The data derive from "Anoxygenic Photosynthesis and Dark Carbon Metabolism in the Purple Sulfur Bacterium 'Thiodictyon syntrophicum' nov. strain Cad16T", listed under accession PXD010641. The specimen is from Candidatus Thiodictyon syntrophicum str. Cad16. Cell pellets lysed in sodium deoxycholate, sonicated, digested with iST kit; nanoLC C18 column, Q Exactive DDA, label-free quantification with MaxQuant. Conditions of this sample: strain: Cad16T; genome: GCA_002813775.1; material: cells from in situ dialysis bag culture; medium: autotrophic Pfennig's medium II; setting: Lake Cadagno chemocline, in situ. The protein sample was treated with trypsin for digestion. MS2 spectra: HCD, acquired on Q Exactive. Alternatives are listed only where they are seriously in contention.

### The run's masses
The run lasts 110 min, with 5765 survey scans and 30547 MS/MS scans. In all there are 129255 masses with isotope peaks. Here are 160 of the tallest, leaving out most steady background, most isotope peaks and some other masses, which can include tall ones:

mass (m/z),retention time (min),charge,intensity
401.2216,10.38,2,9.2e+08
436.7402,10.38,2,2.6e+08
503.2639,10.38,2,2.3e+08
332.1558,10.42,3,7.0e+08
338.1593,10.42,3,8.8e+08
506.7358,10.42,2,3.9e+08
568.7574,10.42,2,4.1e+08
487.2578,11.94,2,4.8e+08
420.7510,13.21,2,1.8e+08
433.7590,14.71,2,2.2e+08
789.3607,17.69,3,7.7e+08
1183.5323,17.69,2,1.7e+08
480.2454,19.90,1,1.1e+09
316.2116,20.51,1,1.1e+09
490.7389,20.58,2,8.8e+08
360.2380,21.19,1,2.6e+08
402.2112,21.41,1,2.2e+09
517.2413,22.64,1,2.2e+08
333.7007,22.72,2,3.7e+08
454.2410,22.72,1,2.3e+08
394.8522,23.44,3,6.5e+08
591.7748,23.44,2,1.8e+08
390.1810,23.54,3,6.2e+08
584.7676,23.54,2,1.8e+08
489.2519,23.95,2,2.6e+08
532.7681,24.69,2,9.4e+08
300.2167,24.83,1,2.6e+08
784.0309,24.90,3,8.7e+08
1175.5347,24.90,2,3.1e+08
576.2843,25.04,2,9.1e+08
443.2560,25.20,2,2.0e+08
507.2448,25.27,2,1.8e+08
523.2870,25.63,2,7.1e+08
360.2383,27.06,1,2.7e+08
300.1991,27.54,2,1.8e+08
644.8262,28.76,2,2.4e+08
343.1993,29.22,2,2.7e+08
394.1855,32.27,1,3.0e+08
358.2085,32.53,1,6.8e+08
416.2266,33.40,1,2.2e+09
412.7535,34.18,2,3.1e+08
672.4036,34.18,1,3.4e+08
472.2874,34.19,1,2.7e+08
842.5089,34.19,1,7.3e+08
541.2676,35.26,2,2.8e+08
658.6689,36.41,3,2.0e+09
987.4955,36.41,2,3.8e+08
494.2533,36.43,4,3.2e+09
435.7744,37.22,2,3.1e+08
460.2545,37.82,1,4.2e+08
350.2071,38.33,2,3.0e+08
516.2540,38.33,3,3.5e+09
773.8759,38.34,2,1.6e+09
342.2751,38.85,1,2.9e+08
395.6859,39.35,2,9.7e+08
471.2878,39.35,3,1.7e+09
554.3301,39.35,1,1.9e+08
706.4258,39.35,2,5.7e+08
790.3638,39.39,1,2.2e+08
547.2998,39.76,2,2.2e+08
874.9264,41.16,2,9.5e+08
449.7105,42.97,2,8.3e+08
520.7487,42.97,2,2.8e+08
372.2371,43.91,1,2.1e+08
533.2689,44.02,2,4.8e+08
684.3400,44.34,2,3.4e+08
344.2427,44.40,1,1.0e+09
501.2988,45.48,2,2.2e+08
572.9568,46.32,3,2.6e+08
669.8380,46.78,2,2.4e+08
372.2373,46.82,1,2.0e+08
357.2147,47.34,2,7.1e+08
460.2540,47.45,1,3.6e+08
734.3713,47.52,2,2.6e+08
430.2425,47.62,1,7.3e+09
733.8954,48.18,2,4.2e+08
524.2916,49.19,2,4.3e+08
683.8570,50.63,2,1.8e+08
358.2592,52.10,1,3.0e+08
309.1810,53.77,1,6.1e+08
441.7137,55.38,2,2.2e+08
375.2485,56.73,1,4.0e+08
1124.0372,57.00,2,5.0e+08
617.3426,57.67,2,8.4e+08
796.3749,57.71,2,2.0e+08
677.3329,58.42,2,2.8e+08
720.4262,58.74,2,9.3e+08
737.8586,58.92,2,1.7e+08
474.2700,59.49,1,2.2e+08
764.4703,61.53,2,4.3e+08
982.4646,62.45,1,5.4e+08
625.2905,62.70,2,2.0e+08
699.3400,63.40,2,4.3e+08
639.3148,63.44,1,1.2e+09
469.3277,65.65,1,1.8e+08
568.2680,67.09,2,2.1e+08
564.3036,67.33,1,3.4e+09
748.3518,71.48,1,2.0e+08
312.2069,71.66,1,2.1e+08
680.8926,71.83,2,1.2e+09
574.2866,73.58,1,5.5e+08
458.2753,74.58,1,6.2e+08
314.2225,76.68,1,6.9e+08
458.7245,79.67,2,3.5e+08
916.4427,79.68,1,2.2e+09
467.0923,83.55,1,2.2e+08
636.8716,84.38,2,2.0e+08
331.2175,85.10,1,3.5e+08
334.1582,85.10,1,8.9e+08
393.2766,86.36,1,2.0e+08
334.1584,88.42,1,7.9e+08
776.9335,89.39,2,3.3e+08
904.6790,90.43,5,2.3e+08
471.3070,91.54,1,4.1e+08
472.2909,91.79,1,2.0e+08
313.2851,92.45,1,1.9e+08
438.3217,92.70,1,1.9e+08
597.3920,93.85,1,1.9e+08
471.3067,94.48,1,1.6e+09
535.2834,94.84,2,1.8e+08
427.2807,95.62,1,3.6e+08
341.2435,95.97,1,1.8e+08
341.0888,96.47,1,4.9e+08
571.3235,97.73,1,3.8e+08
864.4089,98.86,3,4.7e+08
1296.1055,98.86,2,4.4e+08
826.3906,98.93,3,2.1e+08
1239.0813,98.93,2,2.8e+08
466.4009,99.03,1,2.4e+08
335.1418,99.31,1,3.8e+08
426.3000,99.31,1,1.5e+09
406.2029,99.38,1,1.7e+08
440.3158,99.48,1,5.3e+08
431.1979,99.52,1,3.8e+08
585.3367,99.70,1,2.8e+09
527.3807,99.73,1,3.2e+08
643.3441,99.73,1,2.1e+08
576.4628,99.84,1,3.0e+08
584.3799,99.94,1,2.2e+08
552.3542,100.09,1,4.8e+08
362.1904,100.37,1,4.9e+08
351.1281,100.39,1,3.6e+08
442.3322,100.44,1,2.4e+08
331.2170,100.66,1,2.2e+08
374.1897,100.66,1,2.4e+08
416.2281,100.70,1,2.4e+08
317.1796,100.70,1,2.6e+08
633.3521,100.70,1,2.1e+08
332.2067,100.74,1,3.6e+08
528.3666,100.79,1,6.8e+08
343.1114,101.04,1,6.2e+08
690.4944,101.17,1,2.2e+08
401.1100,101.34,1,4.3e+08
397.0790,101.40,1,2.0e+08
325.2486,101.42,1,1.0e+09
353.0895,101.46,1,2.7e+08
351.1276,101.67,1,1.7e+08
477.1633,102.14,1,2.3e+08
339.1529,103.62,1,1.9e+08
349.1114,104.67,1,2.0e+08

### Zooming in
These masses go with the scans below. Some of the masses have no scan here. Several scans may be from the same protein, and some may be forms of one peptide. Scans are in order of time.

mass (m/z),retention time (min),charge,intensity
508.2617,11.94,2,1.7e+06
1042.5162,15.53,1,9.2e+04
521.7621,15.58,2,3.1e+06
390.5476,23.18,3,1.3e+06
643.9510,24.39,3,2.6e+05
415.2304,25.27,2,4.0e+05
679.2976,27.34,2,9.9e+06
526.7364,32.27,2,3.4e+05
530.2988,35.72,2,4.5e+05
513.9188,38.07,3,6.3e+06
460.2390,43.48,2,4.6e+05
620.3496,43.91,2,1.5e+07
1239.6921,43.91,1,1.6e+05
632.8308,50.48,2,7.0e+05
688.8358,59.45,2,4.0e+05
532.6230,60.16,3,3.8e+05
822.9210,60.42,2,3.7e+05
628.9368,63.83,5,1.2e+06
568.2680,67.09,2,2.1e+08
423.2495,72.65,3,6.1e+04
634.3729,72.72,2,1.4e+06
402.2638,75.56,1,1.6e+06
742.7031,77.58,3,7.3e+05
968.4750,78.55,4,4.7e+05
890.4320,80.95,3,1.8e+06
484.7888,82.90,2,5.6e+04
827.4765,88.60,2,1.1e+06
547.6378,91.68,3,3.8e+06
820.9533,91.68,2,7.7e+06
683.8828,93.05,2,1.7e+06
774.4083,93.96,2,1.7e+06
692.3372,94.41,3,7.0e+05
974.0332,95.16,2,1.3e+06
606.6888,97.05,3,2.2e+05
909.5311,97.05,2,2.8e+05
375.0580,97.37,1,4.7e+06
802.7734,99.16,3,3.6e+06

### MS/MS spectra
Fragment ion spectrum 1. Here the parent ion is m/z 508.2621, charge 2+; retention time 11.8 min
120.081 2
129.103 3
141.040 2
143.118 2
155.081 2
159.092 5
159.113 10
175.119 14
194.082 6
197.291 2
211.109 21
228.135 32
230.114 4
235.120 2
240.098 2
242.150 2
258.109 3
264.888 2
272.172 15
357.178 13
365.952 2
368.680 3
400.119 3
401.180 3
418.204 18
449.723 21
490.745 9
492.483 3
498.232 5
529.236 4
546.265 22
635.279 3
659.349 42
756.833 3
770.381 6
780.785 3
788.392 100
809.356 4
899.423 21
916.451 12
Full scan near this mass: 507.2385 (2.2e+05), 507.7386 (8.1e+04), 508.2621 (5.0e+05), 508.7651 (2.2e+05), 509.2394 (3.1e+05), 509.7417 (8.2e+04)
Fragment matches:
y1: 175.119
b2-NH3: 211.109
b2: 228.135
int. QE-CO: 230.114
int. QE-H2O: 240.098
int. LQ: 242.150
int. QE: 258.109
b3: 357.178
y3-NH3: 401.180
y3: 418.204
y7-H2O++: 449.723
y4-NH3: 529.236
y4: 546.265
y5: 659.349
y6-H2O: 770.381
y6: 788.392
y7-NH3: 899.423
y7: 916.451
First choice: VQELQNER
ID confidence: very high
Could also be: none found
Protein: Serine--tRNA ligase (serS, A0A2K8U678, Candidatus Thiodictyon)

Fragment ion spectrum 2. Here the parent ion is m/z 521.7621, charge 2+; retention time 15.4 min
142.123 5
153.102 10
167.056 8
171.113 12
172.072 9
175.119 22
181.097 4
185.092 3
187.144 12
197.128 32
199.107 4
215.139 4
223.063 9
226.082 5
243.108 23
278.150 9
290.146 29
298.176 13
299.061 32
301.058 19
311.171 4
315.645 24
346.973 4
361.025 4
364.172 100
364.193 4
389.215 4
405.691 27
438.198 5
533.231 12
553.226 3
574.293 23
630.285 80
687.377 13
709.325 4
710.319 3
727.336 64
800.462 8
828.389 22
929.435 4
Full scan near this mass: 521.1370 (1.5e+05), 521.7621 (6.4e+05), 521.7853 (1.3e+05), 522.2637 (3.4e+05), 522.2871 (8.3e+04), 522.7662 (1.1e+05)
Fragment matches:
int. TP-CO: 171.113
y1: 175.119
int. TP-H2O: 181.097
a2: 187.144
b2-H2O: 197.128
int. TP: 199.107
b2: 215.139
y2: 290.146
b3-H2O: 298.176
y5++: 315.645
y6++: 364.172
y7-H2O++: 405.691
int. PPQD: 438.198
y4: 533.231
int. PPQDD: 553.226
y5: 630.285
y6-H2O: 709.325
y6: 727.336
y7: 828.389
y8: 929.435
First choice: LTTPPQDDR
ID confidence: very high
Could also be: none found
Protein: Sulfurtransferase TusD (THSYN_22535, A0A2K8UH71, Candidatus Thiodictyon)

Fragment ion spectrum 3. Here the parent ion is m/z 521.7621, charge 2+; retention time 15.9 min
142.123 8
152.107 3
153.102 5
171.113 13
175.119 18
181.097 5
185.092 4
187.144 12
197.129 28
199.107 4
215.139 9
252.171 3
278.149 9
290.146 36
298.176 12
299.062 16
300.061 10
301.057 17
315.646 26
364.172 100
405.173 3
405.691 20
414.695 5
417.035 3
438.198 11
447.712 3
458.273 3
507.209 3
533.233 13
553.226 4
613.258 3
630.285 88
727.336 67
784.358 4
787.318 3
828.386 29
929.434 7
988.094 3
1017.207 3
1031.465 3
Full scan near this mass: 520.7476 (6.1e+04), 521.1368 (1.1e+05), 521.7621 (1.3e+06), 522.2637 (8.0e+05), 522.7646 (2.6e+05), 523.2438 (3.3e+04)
Same precursor as scan 2. Shared peaks include scan 2's y2, y4, y5, y5++, y6, y6++, y7 and y8.
Fragment matches:
int. TP-CO: 171.113
y1: 175.119
int. TP-H2O: 181.097
a2: 187.144
b2-H2O: 197.129
int. TP: 199.107
b2: 215.139
y2: 290.146
b3-H2O: 298.176
y5++: 315.646
y6++: 364.172
y3: 405.173
y7-H2O++: 405.691
y7++: 414.695
int. PPQD: 438.198
y4: 533.233
int. PPQDD: 553.226
y5-NH3: 613.258
y5: 630.285
y6: 727.336
y7: 828.386
y8: 929.434
First choice: LTTPPQDDR
ID confidence: very high
Could also be: none found
Protein: Sulfurtransferase TusD (THSYN_22535, A0A2K8UH71, Candidatus Thiodictyon)

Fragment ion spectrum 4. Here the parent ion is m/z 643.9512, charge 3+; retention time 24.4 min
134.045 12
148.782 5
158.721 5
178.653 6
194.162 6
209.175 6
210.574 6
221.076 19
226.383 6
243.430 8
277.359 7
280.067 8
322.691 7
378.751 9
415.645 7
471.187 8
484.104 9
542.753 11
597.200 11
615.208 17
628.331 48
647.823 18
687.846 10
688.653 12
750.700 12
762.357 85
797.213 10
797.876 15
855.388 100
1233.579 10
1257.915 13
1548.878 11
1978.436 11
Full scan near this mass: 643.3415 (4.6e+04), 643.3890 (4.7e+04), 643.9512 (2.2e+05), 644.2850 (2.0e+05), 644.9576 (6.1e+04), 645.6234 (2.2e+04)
Fragment matches:
y1: 134.045
y2: 221.076
b9++: 542.753
b11++: 647.823
b14++: 762.357
b15++: 797.876
b16++: 855.388
First choice: TGEERERPEPLGGDADSD
ID confidence: high
Could also be: none found
Protein: Small ribosomal subunit protein bS6 (rpsF, A0A2K8U8I8, Candidatus Thiodictyon)

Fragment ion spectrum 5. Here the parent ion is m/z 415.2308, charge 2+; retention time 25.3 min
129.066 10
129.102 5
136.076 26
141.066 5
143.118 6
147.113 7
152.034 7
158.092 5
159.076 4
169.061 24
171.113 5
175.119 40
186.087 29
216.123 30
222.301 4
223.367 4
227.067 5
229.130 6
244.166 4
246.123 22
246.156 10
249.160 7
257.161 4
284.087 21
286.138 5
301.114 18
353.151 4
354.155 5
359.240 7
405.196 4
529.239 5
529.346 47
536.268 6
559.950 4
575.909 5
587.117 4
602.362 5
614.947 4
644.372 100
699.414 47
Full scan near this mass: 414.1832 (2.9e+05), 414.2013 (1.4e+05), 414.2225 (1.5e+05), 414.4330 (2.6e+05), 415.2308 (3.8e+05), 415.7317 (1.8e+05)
Fragment matches:
int. LG-CO: 143.118
a2: 158.092
b2-NH3: 169.061
int. LG: 171.113
y1: 175.119
b2: 186.087
y2-NH3: 229.130
y2: 246.156
b3-NH3: 284.087
int. DLG: 286.138
b3: 301.114
y3: 359.240
y5: 529.346
y6: 644.372
First choice: GQDLGLAR
ID confidence: very high
Could also be: none found
Protein: Phosphate-specific transport system accessory protein PhoU (THSYN_17535, A0A2K8UGW5, Candidatus Thiodictyon)

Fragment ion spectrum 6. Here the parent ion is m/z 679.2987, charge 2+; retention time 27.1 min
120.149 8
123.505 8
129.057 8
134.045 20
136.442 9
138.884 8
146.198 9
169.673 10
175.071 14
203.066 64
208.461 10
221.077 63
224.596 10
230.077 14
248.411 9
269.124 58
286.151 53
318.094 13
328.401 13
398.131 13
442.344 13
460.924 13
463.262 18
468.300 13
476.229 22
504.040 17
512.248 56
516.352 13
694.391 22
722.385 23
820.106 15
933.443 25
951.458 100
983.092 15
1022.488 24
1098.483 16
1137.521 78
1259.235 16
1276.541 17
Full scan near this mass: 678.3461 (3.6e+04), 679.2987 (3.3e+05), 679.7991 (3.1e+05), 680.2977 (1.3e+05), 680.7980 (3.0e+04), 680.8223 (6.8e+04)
Against scan 4, the neutral mass is about 572.25 Da lighter. Shared peaks include scan 4's y1 and y2. Moved by the same mass, divided by the ion's charge: scan 4's b14++ to 476.229 (b9++ here).
Fragment matches:
y1: 134.045
y2-H2O: 203.066
y2: 221.077
int. GGD: 230.077
b2-NH3: 269.124
b2: 286.151
y3-H2O: 318.094
b9++: 476.229
b4: 512.248
a6: 694.391
b6: 722.385
b9-H2O: 933.443
b9: 951.458
b10: 1022.488
b11: 1137.521
First choice: ERPEPLGGDADSD
ID confidence: very high
Could also be: none found
Protein: Small ribosomal subunit protein bS6 (rpsF, A0A2K8U8I8, Candidatus Thiodictyon)

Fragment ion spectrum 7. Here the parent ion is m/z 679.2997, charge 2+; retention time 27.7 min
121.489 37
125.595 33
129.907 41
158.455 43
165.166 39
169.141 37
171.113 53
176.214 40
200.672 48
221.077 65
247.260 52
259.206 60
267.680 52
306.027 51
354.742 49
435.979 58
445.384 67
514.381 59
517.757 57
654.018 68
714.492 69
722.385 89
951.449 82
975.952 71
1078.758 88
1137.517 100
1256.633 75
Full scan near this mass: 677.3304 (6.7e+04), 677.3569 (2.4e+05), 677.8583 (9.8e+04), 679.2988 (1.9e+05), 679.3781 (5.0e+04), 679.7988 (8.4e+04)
The same precursor as scan 6. The peaks in common include that scan's b6, b9, b11 and y2.
Fragment matches:
y2: 221.077
b6: 722.385
b9: 951.449
b11: 1137.517
First choice: ERPEPLGGDADSD
ID confidence: high
Could also be: none found
Protein: Small ribosomal subunit protein bS6 (rpsF, A0A2K8U8I8, Candidatus Thiodictyon)

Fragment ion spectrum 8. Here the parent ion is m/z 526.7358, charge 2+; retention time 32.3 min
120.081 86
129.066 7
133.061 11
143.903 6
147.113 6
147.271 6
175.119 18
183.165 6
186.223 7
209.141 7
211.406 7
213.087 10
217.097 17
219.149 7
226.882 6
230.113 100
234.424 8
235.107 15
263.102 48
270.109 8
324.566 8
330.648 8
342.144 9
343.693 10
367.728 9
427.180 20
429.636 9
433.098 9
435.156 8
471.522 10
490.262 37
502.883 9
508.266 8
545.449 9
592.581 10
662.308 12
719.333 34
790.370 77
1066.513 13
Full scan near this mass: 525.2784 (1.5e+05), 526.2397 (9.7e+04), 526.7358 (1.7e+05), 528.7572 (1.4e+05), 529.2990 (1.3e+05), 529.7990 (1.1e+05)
Fragment matches:
imm F: 120.081
int. AG: 129.066
y1: 175.119
a2: 235.107
b2: 263.102
y4: 490.262
y6: 662.308
y7: 719.333
y8: 790.370
First choice: FDAGGDLSDR
ID confidence: very high
Could also be: none found
Protein: Tail sheath protein C-terminal domain-containing protein (THSYN_15340, A0A2K8U9B6, Candidatus Thiodictyon)

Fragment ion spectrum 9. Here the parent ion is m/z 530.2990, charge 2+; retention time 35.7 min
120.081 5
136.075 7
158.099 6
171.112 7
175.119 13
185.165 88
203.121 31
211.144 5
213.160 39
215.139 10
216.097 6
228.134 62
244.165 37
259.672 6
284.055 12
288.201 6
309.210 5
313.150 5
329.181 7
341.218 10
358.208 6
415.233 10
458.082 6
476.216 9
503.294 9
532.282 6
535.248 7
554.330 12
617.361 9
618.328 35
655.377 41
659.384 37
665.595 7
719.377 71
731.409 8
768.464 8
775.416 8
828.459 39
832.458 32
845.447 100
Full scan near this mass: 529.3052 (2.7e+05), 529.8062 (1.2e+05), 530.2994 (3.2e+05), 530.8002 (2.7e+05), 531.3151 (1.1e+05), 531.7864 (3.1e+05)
Fragment matches:
int. TGG: 216.097
b3: 228.134
y2: 244.165
int. ITGG: 329.181
b4: 341.218
y6-CH4SO: 554.330
y6: 618.328
y7-CH4SO: 655.377
y7: 719.377
y8-CH4SO: 768.464
y8: 832.458
First choice: AGVITGGM[+15.9949]LPK
ID confidence: high
Could also be: none found
Protein: Acetylglutamate kinase (argB, A0A2K8UBY0, Candidatus Thiodictyon)

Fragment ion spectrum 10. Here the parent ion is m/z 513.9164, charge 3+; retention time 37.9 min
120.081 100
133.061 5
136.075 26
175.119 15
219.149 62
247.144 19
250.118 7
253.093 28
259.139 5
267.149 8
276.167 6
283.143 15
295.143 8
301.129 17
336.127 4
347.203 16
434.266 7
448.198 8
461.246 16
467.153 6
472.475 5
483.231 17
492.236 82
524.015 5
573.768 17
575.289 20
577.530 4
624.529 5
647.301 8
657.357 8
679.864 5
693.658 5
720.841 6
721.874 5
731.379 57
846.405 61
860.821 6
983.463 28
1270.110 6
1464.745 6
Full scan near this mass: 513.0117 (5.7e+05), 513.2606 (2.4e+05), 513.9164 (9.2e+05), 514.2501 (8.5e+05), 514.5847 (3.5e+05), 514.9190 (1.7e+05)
Fragment matches:
imm F: 120.081
imm Y: 136.075
y1: 175.119
a2: 219.149
b2: 247.144
int. HD: 253.093
y2-NH3: 259.139
int. FF-CO: 267.149
y2: 276.167
int. FF: 295.143
int. YH: 301.129
y3: 347.203
int. FYH: 448.198
y4: 461.246
b8++: 483.231
y9++: 492.236
y10++: 573.768
y5: 575.289
y11++: 647.301
y12++: 720.841
y7: 731.379
y8: 846.405
y9: 983.463
First choice: VFFYHDGVNNATR
ID confidence: very high
Could also be: none found
Protein: Sulfurtransferase TusD (THSYN_22535, A0A2K8UH71, Candidatus Thiodictyon)

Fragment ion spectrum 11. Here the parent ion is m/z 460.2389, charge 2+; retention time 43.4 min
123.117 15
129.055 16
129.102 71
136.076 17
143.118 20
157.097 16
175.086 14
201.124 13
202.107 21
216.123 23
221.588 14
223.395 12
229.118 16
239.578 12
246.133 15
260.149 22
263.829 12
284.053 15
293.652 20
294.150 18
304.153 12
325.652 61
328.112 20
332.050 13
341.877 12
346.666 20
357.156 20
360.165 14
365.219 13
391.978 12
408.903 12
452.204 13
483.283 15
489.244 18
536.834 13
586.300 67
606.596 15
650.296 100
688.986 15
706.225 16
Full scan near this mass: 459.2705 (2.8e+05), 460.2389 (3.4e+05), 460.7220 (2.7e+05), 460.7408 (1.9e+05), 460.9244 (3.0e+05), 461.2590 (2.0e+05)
Fragment matches: no ion series assigned
First choice: unidentified

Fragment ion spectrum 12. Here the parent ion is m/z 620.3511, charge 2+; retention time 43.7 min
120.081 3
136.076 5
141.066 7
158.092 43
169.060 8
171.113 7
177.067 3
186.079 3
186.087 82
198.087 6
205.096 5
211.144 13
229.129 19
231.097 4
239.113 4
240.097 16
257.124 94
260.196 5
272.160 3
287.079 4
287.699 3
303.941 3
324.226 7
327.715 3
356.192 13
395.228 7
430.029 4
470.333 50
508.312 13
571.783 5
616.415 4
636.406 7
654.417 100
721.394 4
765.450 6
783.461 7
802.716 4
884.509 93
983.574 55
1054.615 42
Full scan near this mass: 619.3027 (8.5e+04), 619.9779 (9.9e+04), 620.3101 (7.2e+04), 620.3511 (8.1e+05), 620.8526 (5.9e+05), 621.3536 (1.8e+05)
Fragment matches:
a2: 158.092
b2-NH3: 169.060
int. AV: 171.113
b2: 186.087
int. PL: 211.144
a3: 229.129
int. TE: 231.097
b3-H2O: 239.113
b3-NH3: 240.097
b3: 257.124
y2: 260.196
int. AVT: 272.160
int. PLL: 324.226
y6++: 327.715
b4: 356.192
int. PSPL: 395.228
y4: 470.333
int. PSPLL: 508.312
y6-H2O: 636.406
y6: 654.417
y7-H2O: 765.450
y7: 783.461
y8: 884.509
y9: 983.574
y10: 1054.615
First choice: NAAVTEPSPLLK
ID confidence: very high
Could also be: none found
Protein: Small ribosomal subunit protein bS6 (rpsF, A0A2K8U8I8, Candidatus Thiodictyon)

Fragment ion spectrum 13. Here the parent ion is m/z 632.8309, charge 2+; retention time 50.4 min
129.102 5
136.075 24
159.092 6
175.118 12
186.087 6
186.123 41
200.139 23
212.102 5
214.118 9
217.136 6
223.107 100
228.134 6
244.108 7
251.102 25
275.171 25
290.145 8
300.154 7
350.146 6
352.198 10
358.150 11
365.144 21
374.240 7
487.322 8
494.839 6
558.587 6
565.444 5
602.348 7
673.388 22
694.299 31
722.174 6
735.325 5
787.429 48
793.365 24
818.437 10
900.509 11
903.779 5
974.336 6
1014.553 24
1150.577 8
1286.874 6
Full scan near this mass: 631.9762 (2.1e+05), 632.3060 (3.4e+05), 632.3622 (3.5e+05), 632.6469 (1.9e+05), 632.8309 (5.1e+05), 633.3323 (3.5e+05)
Fragment matches:
y1-H2O: 129.102
imm Y: 136.075
int. NA: 186.087
y2-H2O: 186.123
int. NI-CO: 200.139
a2: 223.107
int. NI: 228.134
b2: 251.102
y3: 275.171
int. ADL: 300.154
b3: 365.144
y4: 374.240
y5: 487.322
y6: 602.348
y7: 673.388
y8: 787.429
y9: 900.509
y10: 1014.553
First choice: SYNINADLVAGK
ID confidence: very high
Could also be: none found
Protein: Acetylglutamate kinase (argB, A0A2K8UBY0, Candidatus Thiodictyon)

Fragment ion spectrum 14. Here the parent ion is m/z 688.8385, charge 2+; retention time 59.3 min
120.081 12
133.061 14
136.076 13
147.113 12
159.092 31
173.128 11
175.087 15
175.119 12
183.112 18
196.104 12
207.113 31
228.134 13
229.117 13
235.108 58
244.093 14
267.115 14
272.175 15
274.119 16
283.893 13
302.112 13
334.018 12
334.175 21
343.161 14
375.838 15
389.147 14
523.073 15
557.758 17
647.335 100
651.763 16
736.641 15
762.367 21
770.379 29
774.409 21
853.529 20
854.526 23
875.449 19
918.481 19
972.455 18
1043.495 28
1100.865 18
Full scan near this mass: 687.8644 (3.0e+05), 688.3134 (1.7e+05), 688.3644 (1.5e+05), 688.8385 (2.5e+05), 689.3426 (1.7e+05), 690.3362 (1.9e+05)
Fragment matches: no ion series assigned
First choice: not identified

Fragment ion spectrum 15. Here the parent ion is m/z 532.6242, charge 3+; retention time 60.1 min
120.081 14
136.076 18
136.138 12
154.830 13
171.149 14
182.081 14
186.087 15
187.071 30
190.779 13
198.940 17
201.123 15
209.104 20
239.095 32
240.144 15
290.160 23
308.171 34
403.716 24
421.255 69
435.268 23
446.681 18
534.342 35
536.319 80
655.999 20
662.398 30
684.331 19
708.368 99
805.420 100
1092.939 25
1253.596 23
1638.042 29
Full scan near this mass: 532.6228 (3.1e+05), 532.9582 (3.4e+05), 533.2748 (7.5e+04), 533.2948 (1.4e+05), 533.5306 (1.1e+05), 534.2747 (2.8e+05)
Fragment matches:
imm F: 120.081
int. GE: 187.071
b2: 209.104
b3-H2O: 290.160
b3: 308.171
b4: 421.255
y3: 435.268
b5: 534.342
y4: 536.319
b7: 662.398
y6: 708.368
y7: 805.420
First choice: HAVLLAGEPGDTFLR
ID confidence: very high
Could also be: none found
Protein: DUF86 domain-containing protein (THSYN_25070, A0A2K8UE75, Candidatus Thiodictyon)

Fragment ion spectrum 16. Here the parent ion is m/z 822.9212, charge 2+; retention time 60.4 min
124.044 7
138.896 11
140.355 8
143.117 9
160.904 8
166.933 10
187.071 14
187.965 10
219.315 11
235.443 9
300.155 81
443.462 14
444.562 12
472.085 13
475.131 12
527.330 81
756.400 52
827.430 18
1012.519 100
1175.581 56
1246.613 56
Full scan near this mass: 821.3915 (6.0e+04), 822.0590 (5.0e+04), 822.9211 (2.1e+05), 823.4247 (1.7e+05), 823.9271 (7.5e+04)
Fragment matches:
b2: 187.071
b3: 300.155
y5: 527.330
y8: 756.400
y9: 827.430
y11: 1012.519
y12: 1175.581
y13: 1246.613
First choice: DALVAYGQAGGDAPLAR
ID confidence: very high
Could also be: none found
Protein: Phosphate-specific transport system accessory protein PhoU (THSYN_17535, A0A2K8UGW5, Candidatus Thiodictyon)

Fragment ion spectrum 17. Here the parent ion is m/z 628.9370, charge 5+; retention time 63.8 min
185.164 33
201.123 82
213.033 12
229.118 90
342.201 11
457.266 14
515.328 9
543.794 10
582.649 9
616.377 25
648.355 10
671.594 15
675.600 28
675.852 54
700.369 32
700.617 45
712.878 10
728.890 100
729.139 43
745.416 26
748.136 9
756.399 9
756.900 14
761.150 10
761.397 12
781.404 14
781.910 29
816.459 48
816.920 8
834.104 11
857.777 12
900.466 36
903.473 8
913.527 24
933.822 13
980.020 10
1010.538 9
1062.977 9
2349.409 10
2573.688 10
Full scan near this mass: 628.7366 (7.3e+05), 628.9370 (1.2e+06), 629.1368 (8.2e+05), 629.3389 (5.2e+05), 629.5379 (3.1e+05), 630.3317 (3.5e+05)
Fragment matches:
a2: 201.123
b2: 229.118
b3: 342.201
y4: 515.328
y16+++: 582.649
y5: 616.377
y12++: 648.355
y13++: 712.878
y6: 745.416
y14++: 781.404
y14++ isotope: 781.910
y7: 816.459
y15++: 816.920
y23+++: 834.104
y24+++: 857.777
y25+++: 900.466
y9: 1010.538
First choice: VELVQAVRPEDSALAHEALTGHAETVLQR via the M+1 peak
ID confidence: very high
Could also be: none found
Protein: Serine--tRNA ligase (serS, A0A2K8U678, Candidatus Thiodictyon)

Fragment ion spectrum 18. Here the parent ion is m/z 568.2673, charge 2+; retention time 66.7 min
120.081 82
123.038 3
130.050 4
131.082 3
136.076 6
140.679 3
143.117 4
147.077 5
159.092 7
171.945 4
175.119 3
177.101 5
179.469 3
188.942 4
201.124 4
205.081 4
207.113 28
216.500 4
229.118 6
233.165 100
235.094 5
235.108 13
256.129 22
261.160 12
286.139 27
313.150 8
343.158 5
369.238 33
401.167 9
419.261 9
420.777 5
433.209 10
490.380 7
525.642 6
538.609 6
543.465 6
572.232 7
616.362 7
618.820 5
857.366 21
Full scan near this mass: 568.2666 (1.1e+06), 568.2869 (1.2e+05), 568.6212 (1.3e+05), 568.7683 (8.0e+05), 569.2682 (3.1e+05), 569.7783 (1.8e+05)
Fragment matches: no ion series assigned
First choice: unassigned

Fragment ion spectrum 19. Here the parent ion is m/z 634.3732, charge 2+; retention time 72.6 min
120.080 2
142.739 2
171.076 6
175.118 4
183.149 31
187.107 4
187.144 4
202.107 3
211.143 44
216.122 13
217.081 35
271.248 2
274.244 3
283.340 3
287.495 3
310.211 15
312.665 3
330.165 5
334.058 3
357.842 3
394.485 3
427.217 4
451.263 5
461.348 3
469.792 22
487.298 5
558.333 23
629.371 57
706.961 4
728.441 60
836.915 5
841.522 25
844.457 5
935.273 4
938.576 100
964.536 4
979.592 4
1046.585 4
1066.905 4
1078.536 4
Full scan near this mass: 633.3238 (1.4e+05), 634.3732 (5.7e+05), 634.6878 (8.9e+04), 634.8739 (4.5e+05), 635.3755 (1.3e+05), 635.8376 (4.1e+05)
Fragment matches:
y1: 175.118
int. LP-CO: 183.149
int. LP: 211.143
b2: 217.081
int. PLV: 310.211
b3: 330.165
b4: 427.217
y9++: 469.792
y4: 487.298
y5: 558.333
y6: 629.371
y7: 728.441
y8: 841.522
y9: 938.576
First choice: TDLPLVAAQLAR
ID confidence: very high
Could also be: none found
Protein: Serine--tRNA ligase (serS, A0A2K8U678, Candidatus Thiodictyon)

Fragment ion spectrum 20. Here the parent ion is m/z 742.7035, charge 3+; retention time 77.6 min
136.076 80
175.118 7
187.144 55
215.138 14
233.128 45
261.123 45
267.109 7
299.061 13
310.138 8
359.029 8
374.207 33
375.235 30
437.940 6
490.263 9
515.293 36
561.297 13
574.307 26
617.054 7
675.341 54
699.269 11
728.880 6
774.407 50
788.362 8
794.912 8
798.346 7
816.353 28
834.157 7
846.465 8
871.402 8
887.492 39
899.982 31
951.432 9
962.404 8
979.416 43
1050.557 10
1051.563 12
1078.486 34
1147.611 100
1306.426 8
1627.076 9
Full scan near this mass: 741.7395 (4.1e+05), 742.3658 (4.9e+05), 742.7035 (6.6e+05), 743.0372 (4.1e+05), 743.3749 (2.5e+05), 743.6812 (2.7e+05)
Fragment matches:
imm Y: 136.076
y1: 175.118
int. PY-CO: 233.128
int. PY: 261.123
b2: 267.109
int. PYL: 374.207
y3: 375.235
y4: 490.263
y5: 561.297
y10++: 574.307
y6: 675.341
b6-H2O: 699.269
y7: 774.407
a7: 788.362
b7-H2O: 798.346
b7: 816.353
y8: 887.492
b8: 979.416
y9: 1050.557
y9 isotope: 1051.563
b9: 1078.486
y10: 1147.611
First choice: EHGYTEVYVPYLVNADSLR via the M+1 peak
ID confidence: very high
Could also be: none found
Protein: Serine--tRNA ligase (serS, A0A2K8U678, Candidatus Thiodictyon)

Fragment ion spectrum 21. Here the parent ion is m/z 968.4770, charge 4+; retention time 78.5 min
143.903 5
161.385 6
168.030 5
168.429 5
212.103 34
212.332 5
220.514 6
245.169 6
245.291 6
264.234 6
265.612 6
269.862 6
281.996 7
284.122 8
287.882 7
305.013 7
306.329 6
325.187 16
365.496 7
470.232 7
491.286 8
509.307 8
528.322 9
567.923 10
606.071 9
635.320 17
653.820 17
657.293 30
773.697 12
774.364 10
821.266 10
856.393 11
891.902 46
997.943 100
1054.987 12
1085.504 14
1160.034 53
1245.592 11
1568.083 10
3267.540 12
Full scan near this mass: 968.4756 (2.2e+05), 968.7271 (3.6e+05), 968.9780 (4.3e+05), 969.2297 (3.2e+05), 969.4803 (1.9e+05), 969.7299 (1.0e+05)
Fragment matches:
int. PN: 212.103
int. PDA: 284.122
int. LPN: 325.187
b5-H2O: 509.307
y11++: 657.293
y21+++: 773.697
y15++: 856.393
y16++: 891.902
y18++: 997.943
b10: 1085.504
y21++: 1160.034
First choice: LTAIQDEQGEIALGLPNLPDASVPDGADETHNREER
ID confidence: low
Could also be: none found
Protein: Serine--tRNA ligase (serS, A0A2K8U678, Candidatus Thiodictyon), if the peptide is right

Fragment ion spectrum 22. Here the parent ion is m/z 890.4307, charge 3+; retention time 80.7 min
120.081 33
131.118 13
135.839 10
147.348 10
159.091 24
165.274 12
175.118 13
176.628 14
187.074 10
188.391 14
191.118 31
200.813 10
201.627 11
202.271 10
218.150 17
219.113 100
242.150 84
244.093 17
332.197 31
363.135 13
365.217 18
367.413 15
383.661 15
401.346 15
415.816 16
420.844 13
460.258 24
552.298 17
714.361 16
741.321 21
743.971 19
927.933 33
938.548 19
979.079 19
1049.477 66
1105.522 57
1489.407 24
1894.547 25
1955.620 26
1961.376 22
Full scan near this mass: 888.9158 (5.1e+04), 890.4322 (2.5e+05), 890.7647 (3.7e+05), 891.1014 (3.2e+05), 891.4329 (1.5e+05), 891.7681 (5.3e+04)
Fragment matches:
imm F: 120.081
imm W: 159.091
a2: 191.118
y2: 218.150
b2: 219.113
b3: 332.197
y3: 365.217
b4: 460.258
y5: 714.361
y19++: 1105.522
First choice: FALQINEGPYQHQAADTAYWFAK
ID confidence: high
Could also be: none found
Protein: Sulfurtransferase TusD (THSYN_22535, A0A2K8UH71, Candidatus Thiodictyon)

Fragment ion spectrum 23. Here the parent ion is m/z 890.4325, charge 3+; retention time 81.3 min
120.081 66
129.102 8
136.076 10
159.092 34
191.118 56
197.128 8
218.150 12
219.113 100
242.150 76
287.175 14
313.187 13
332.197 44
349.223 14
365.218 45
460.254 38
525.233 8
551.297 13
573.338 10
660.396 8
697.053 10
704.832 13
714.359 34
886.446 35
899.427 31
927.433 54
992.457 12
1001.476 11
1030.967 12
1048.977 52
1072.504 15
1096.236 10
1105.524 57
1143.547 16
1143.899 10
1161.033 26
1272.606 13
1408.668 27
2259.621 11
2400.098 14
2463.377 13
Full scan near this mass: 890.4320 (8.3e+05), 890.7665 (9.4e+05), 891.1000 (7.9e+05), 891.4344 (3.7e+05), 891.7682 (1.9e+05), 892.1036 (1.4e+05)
The same precursor as scan 22. Shared peaks include scan 22's b2, b3, b4, y2, y3, y5 and y19++.
Fragment matches:
imm F: 120.081
y1-H2O: 129.102
imm Y: 136.076
imm W: 159.092
a2: 191.118
y2: 218.150
b2: 219.113
int. LQ: 242.150
int. ALQ: 313.187
b3: 332.197
y3: 365.218
b4: 460.254
y4: 551.297
b5: 573.338
y12++: 704.832
y5: 714.359
y7: 886.446
y16++: 927.433
y8: 1001.476
y18++: 1048.977
y9: 1072.504
y19++: 1105.524
y10: 1143.547
y20-NH3++: 1161.033
y12: 1408.668
First choice: FALQINEGPYQHQAADTAYWFAK
ID confidence: very high
Could also be: none found
Protein: Sulfurtransferase TusD (THSYN_22535, A0A2K8UH71, Candidatus Thiodictyon)

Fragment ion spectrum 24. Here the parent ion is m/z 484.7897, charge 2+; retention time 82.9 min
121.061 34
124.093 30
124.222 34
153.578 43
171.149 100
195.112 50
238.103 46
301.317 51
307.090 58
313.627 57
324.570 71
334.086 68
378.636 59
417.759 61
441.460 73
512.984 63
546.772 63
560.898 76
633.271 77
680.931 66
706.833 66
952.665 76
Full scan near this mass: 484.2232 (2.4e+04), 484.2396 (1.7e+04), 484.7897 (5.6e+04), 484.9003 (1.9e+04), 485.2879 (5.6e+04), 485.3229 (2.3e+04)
Fragment matches: no ion series assigned
First choice: not identified

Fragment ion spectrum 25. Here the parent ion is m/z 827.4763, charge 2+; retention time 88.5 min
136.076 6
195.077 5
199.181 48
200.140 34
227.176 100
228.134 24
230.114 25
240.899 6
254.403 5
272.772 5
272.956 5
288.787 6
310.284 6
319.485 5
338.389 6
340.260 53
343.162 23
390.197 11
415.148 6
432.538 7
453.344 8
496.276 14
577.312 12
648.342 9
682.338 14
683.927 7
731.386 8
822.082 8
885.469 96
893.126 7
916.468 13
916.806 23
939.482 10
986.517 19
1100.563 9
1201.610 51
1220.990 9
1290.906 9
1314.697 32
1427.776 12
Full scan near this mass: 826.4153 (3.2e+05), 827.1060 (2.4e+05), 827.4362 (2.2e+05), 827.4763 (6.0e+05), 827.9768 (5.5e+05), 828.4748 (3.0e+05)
Fragment matches:
a2: 199.181
b2: 227.176
b3: 340.260
y4: 390.197
b4: 453.344
int. PGLLD: 496.276
y9: 885.469
y10: 986.517
y11: 1100.563
y12: 1201.610
y13: 1314.697
y14: 1427.776
First choice: LLLLTNTPGLLDADGK
ID confidence: very high
Could also be: none found
Protein: Acetylglutamate kinase (argB, A0A2K8UBY0, Candidatus Thiodictyon)

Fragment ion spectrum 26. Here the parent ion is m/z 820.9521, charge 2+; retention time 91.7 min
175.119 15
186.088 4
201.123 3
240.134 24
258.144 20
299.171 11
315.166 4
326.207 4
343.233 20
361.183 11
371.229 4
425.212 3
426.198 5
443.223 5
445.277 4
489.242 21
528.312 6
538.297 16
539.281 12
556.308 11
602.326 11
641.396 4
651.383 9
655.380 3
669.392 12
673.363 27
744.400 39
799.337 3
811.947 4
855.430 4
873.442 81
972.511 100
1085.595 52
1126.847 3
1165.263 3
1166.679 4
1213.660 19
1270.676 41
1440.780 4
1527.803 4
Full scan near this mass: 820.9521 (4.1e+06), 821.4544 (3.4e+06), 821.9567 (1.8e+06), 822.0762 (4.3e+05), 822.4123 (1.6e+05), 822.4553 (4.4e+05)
Fragment matches:
y1: 175.119
int. GQ: 186.088
b2: 201.123
b3-H2O: 240.134
b3: 258.144
int. LGQ: 299.171
int. SGLG: 315.166
a4: 343.233
y3: 361.183
b4: 371.229
y4: 489.242
a6: 528.312
b6-H2O: 538.297
b6-NH3: 539.281
b6: 556.308
y5: 602.326
a7: 641.396
b7-H2O: 651.383
b7: 669.392
y6: 673.363
y7: 744.400
p-H2O++: 811.947
y8-H2O: 855.430
y8: 873.442
y9: 972.511
y10: 1085.595
y11: 1213.660
y12: 1270.676
y14: 1440.780
y15: 1527.803
First choice: ISGLGQLVEAAIQADR
ID confidence: very high
Could also be: none found
Protein: Sulfurtransferase TusD (THSYN_22535, A0A2K8UH71, Candidatus Thiodictyon)

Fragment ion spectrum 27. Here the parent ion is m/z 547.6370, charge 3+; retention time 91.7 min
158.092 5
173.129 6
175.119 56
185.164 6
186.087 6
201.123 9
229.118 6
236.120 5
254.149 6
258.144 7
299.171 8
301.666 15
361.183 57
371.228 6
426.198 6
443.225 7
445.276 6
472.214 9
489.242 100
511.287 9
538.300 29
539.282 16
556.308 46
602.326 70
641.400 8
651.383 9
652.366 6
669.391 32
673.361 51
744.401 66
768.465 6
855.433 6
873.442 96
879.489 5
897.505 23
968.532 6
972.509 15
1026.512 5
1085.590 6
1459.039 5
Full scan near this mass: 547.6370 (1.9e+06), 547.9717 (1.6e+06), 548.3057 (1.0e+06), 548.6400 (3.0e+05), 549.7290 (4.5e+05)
The same neutral mass as scan 26, in a different charge state and at about the same time. Recurring here: scan 26's y3, y4, y5, y6, y7, y8, y9 and y10.
Fragment matches:
y1-NH3: 158.092
a2: 173.129
y1: 175.119
int. GQ: 186.087
b2: 201.123
int. VE: 229.118
y4-H2O++: 236.120
b3: 258.144
int. LGQ: 299.171
y5++: 301.666
y3: 361.183
b4: 371.228
y4-NH3: 472.214
y4: 489.242
b6-H2O: 538.300
b6-NH3: 539.282
b6: 556.308
y5: 602.326
a7: 641.400
b7-H2O: 651.383
b7-NH3: 652.366
b7: 669.391
y6: 673.361
y7: 744.401
b8: 768.465
y8-H2O: 855.433
y8: 873.442
b9-H2O: 879.489
b9: 897.505
b10: 968.532
y9: 972.509
y10: 1085.590
First choice: ISGLGQLVEAAIQADR
ID confidence: very high
Could also be: none found
Protein: Sulfurtransferase TusD (THSYN_22535, A0A2K8UH71, Candidatus Thiodictyon)

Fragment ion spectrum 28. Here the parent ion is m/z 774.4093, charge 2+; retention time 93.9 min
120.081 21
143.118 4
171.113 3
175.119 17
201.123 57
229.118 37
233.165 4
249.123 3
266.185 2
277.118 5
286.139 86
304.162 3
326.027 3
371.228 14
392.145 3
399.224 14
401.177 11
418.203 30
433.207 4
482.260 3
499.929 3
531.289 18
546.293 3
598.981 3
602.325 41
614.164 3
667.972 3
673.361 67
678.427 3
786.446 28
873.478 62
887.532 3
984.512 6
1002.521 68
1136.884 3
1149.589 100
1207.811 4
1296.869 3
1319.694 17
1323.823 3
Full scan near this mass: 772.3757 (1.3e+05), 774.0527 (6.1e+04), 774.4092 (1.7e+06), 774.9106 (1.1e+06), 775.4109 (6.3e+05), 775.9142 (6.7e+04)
Fragment matches:
imm F: 120.081
int. IG-CO: 143.118
int. IG: 171.113
y1: 175.119
a2: 201.123
b2: 229.118
int. FE-CO: 249.123
int. FE: 277.118
b3: 286.139
y2: 304.162
a4: 371.228
b4: 399.224
y3-NH3: 401.177
y3: 418.203
y4: 531.289
b5: 546.293
y5: 602.325
y6: 673.361
y7: 786.446
y8: 873.478
y9-H2O: 984.512
y9: 1002.521
y10: 1149.589
y12: 1319.694
First choice: DIGLFESLAAINER
ID confidence: very high
Could also be: none found
Protein: DUF86 domain-containing protein (THSYN_25070, A0A2K8UE75, Candidatus Thiodictyon)

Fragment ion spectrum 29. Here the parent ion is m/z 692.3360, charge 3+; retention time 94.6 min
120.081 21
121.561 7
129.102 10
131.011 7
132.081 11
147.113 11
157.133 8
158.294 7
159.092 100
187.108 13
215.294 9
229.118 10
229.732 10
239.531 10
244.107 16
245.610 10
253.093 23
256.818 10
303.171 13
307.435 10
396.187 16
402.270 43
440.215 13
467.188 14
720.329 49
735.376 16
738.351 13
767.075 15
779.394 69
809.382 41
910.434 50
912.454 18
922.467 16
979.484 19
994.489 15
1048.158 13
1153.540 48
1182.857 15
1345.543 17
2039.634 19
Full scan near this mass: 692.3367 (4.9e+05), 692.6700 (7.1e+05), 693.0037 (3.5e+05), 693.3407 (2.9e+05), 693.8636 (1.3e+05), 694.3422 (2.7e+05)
Fragment matches:
imm F: 120.081
y1-H2O: 129.102
y1: 147.113
imm W: 159.092
int. DL: 229.118
int. GW: 244.107
b2: 253.093
b8-H2O++: 396.187
y4: 402.270
b4: 467.188
b7-H2O: 720.329
b7: 738.351
y7: 779.394
b8: 809.382
y8: 910.434
b9: 922.467
b10: 979.484
y10: 1153.540
First choice: DHVDLGTALGWMDFDLAAK
ID confidence: very high
Could also be: none found
Protein: Serine--tRNA ligase (serS, A0A2K8U678, Candidatus Thiodictyon)

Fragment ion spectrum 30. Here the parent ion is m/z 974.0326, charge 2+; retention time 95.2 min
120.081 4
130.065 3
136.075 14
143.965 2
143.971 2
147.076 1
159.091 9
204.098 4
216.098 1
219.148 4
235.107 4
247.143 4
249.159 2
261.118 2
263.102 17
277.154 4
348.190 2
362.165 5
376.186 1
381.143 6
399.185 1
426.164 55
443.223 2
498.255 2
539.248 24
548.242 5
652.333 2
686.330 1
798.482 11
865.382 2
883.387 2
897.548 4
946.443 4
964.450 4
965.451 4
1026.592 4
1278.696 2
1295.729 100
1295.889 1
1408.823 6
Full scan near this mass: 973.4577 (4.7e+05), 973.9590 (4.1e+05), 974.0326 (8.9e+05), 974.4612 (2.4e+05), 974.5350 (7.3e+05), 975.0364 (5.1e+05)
Fragment matches:
imm F: 120.081
imm Y: 136.075
int. TN: 216.098
a2: 235.107
int. YL-CO: 249.159
b2: 263.102
int. YL: 277.154
int. PTAE: 399.185
b3: 426.164
int. PTAEV: 498.255
b4: 539.248
b5: 652.333
y7: 798.482
y8: 897.548
y9: 1026.592
y12-NH3: 1278.696
y12: 1295.729
y13: 1408.823
First choice: DFYLIPTAEVPVTNLVR
ID confidence: high
Could also be: none found
Protein: Serine--tRNA ligase (serS, A0A2K8U678, Candidatus Thiodictyon)

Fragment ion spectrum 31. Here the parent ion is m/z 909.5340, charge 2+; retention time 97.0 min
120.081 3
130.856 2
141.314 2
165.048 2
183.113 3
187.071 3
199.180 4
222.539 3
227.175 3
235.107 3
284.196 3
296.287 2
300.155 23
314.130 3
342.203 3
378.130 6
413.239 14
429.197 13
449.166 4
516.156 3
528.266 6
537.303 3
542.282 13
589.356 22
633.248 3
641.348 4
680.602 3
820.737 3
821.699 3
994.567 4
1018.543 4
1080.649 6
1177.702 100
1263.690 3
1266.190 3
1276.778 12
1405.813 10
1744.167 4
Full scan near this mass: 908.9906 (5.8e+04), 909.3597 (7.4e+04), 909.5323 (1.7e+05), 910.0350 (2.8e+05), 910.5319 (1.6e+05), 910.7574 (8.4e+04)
Fragment matches:
b2: 187.071
int. LI-CO: 199.180
int. LI: 227.175
int. GIL: 284.196
b3: 300.155
int. IEV: 342.203
b4: 413.239
b5: 542.282
y13++: 589.356
b6: 641.348
y12: 1080.649
y13: 1177.702
y14: 1276.778
y15: 1405.813
First choice: DALIEVPPAALAAGILAGR
ID confidence: high
Could also be: none found
Protein: Tail sheath protein C-terminal domain-containing protein (THSYN_15340, A0A2K8U9B6, Candidatus Thiodictyon)

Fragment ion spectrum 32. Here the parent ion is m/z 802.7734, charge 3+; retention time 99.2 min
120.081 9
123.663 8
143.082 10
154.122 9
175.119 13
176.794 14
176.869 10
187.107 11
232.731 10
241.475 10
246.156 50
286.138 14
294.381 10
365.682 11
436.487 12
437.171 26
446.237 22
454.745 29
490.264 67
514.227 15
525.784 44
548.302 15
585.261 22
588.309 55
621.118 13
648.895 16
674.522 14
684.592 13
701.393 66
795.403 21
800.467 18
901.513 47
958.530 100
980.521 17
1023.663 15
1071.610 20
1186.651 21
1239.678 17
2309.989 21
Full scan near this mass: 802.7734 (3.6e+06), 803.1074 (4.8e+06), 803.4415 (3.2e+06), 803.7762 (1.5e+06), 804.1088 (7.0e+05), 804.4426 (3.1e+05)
Fragment matches:
b2: 143.082
y1: 175.119
y2: 246.156
int. VAD: 286.138
y4: 446.237
b6: 514.227
b7: 585.261
y6: 588.309
y7: 701.393
b9: 795.403
y8: 800.467
y9: 901.513
y10: 958.530
y11: 1071.610
y12: 1186.651
y13-H2O: 1239.678
First choice: AAGQDAAPLLAAVADLGTVLAAAEAR
ID confidence: very high
Could also be: none found
Protein: Serine--tRNA ligase (serS, A0A2K8U678, Candidatus Thiodictyon)

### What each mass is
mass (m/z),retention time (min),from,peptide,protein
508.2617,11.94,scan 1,VQELQNER,serS
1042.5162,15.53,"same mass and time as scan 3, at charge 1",LTTPPQDDR,Sulfurtransferase TusD (A0A2K8UH71)
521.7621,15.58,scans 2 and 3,LTTPPQDDR,Sulfurtransferase TusD (A0A2K8UH71)
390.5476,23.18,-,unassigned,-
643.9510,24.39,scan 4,TGEERERPEPLGGDADSD,rpsF
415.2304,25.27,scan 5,GQDLGLAR,Phosphate-specific transport system accessory protein PhoU (A0A2K8UGW5)
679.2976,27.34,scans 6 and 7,ERPEPLGGDADSD,rpsF
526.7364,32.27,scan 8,FDAGGDLSDR,Tail sheath protein C-terminal domain-containing protein (A0A2K8U9B6)
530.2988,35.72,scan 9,AGVITGGM[+15.9949]LPK,argB
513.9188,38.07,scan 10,VFFYHDGVNNATR,Sulfurtransferase TusD (A0A2K8UH71)
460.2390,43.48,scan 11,unassigned,-
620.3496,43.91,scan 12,NAAVTEPSPLLK,rpsF
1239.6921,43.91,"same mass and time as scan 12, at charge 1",NAAVTEPSPLLK,rpsF
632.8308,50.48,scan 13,SYNINADLVAGK,argB
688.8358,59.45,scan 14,unassigned,-
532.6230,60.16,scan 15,HAVLLAGEPGDTFLR,DUF86 domain-containing protein (A0A2K8UE75)
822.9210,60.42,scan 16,DALVAYGQAGGDAPLAR,Phosphate-specific transport system accessory protein PhoU (A0A2K8UGW5)
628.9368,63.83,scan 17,VELVQAVRPEDSALAHEALTGHAETVLQR via the M+1 peak,serS
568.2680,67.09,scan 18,unassigned,-
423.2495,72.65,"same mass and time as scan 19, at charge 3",TDLPLVAAQLAR,serS
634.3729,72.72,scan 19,TDLPLVAAQLAR,serS
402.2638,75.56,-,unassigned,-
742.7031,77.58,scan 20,EHGYTEVYVPYLVNADSLR via the M+1 peak,serS
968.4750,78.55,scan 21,LTAIQDEQGEIALGLPNLPDASVPDGADETHNREER (uncertain),"serS, if the peptide is right"
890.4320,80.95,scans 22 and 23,FALQINEGPYQHQAADTAYWFAK,Sulfurtransferase TusD (A0A2K8UH71)
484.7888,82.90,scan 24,unassigned,-
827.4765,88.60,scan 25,LLLLTNTPGLLDADGK,argB
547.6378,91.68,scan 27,ISGLGQLVEAAIQADR,Sulfurtransferase TusD (A0A2K8UH71)
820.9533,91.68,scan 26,ISGLGQLVEAAIQADR,Sulfurtransferase TusD (A0A2K8UH71)
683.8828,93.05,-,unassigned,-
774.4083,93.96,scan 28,DIGLFESLAAINER,DUF86 domain-containing protein (A0A2K8UE75)
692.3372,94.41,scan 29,DHVDLGTALGWMDFDLAAK,serS
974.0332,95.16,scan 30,DFYLIPTAEVPVTNLVR,serS
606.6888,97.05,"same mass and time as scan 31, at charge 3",DALIEVPPAALAAGILAGR,Tail sheath protein C-terminal domain-containing protein (A0A2K8U9B6)
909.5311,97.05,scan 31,DALIEVPPAALAAGILAGR,Tail sheath protein C-terminal domain-containing protein (A0A2K8U9B6)
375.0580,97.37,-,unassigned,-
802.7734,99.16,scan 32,AAGQDAAPLLAAVADLGTVLAAAEAR,serS

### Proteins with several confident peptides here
- Scans 1, 17, 19, 20, 29, 30 and 32: 7 peptides of Serine--tRNA ligase (serS, A0A2K8U678, Candidatus Thiodictyon). These scans cover residues 9-20, 44-51, 63-88, 138-156, 187-205, 225-241 and 284-312 of its 424 residues. Scan 21 may belong here too.
- Scans 2, 3, 10, 22, 23, 26 and 27: 4 peptides of Sulfurtransferase TusD (THSYN_22535, A0A2K8UH71, Candidatus Thiodictyon). These scans cover residues 3-25, 37-58 and 109-124 of its 130 residues.
- Scans 4, 6, 7 and 12: 3 peptides of Small ribosomal subunit protein bS6 (rpsF, A0A2K8U8I8, Candidatus Thiodictyon). These scans cover residues 93-122 of its 122 residues.
- Scans 5 and 16: 2 peptides of Phosphate-specific transport system accessory protein PhoU (THSYN_17535, A0A2K8UGW5, Candidatus Thiodictyon). These scans cover residues 34-41 and 131-147 of its 217 residues.
- Scans 8 and 31: 2 peptides of Tail sheath protein C-terminal domain-containing protein (THSYN_15340, A0A2K8U9B6, Candidatus Thiodictyon). These scans cover residues 311-320 and 487-505 of its 679 residues.
- Scans 9, 13 and 25: 3 peptides of Acetylglutamate kinase (argB, A0A2K8UBY0, Candidatus Thiodictyon). These scans cover residues 193-204, 214-229 and 245-255 of its 298 residues.
- Scans 15 and 28: 2 peptides of DUF86 domain-containing protein (THSYN_25070, A0A2K8UE75, Candidatus Thiodictyon). These scans cover residues 49-62 and 76-90 of its 185 residues.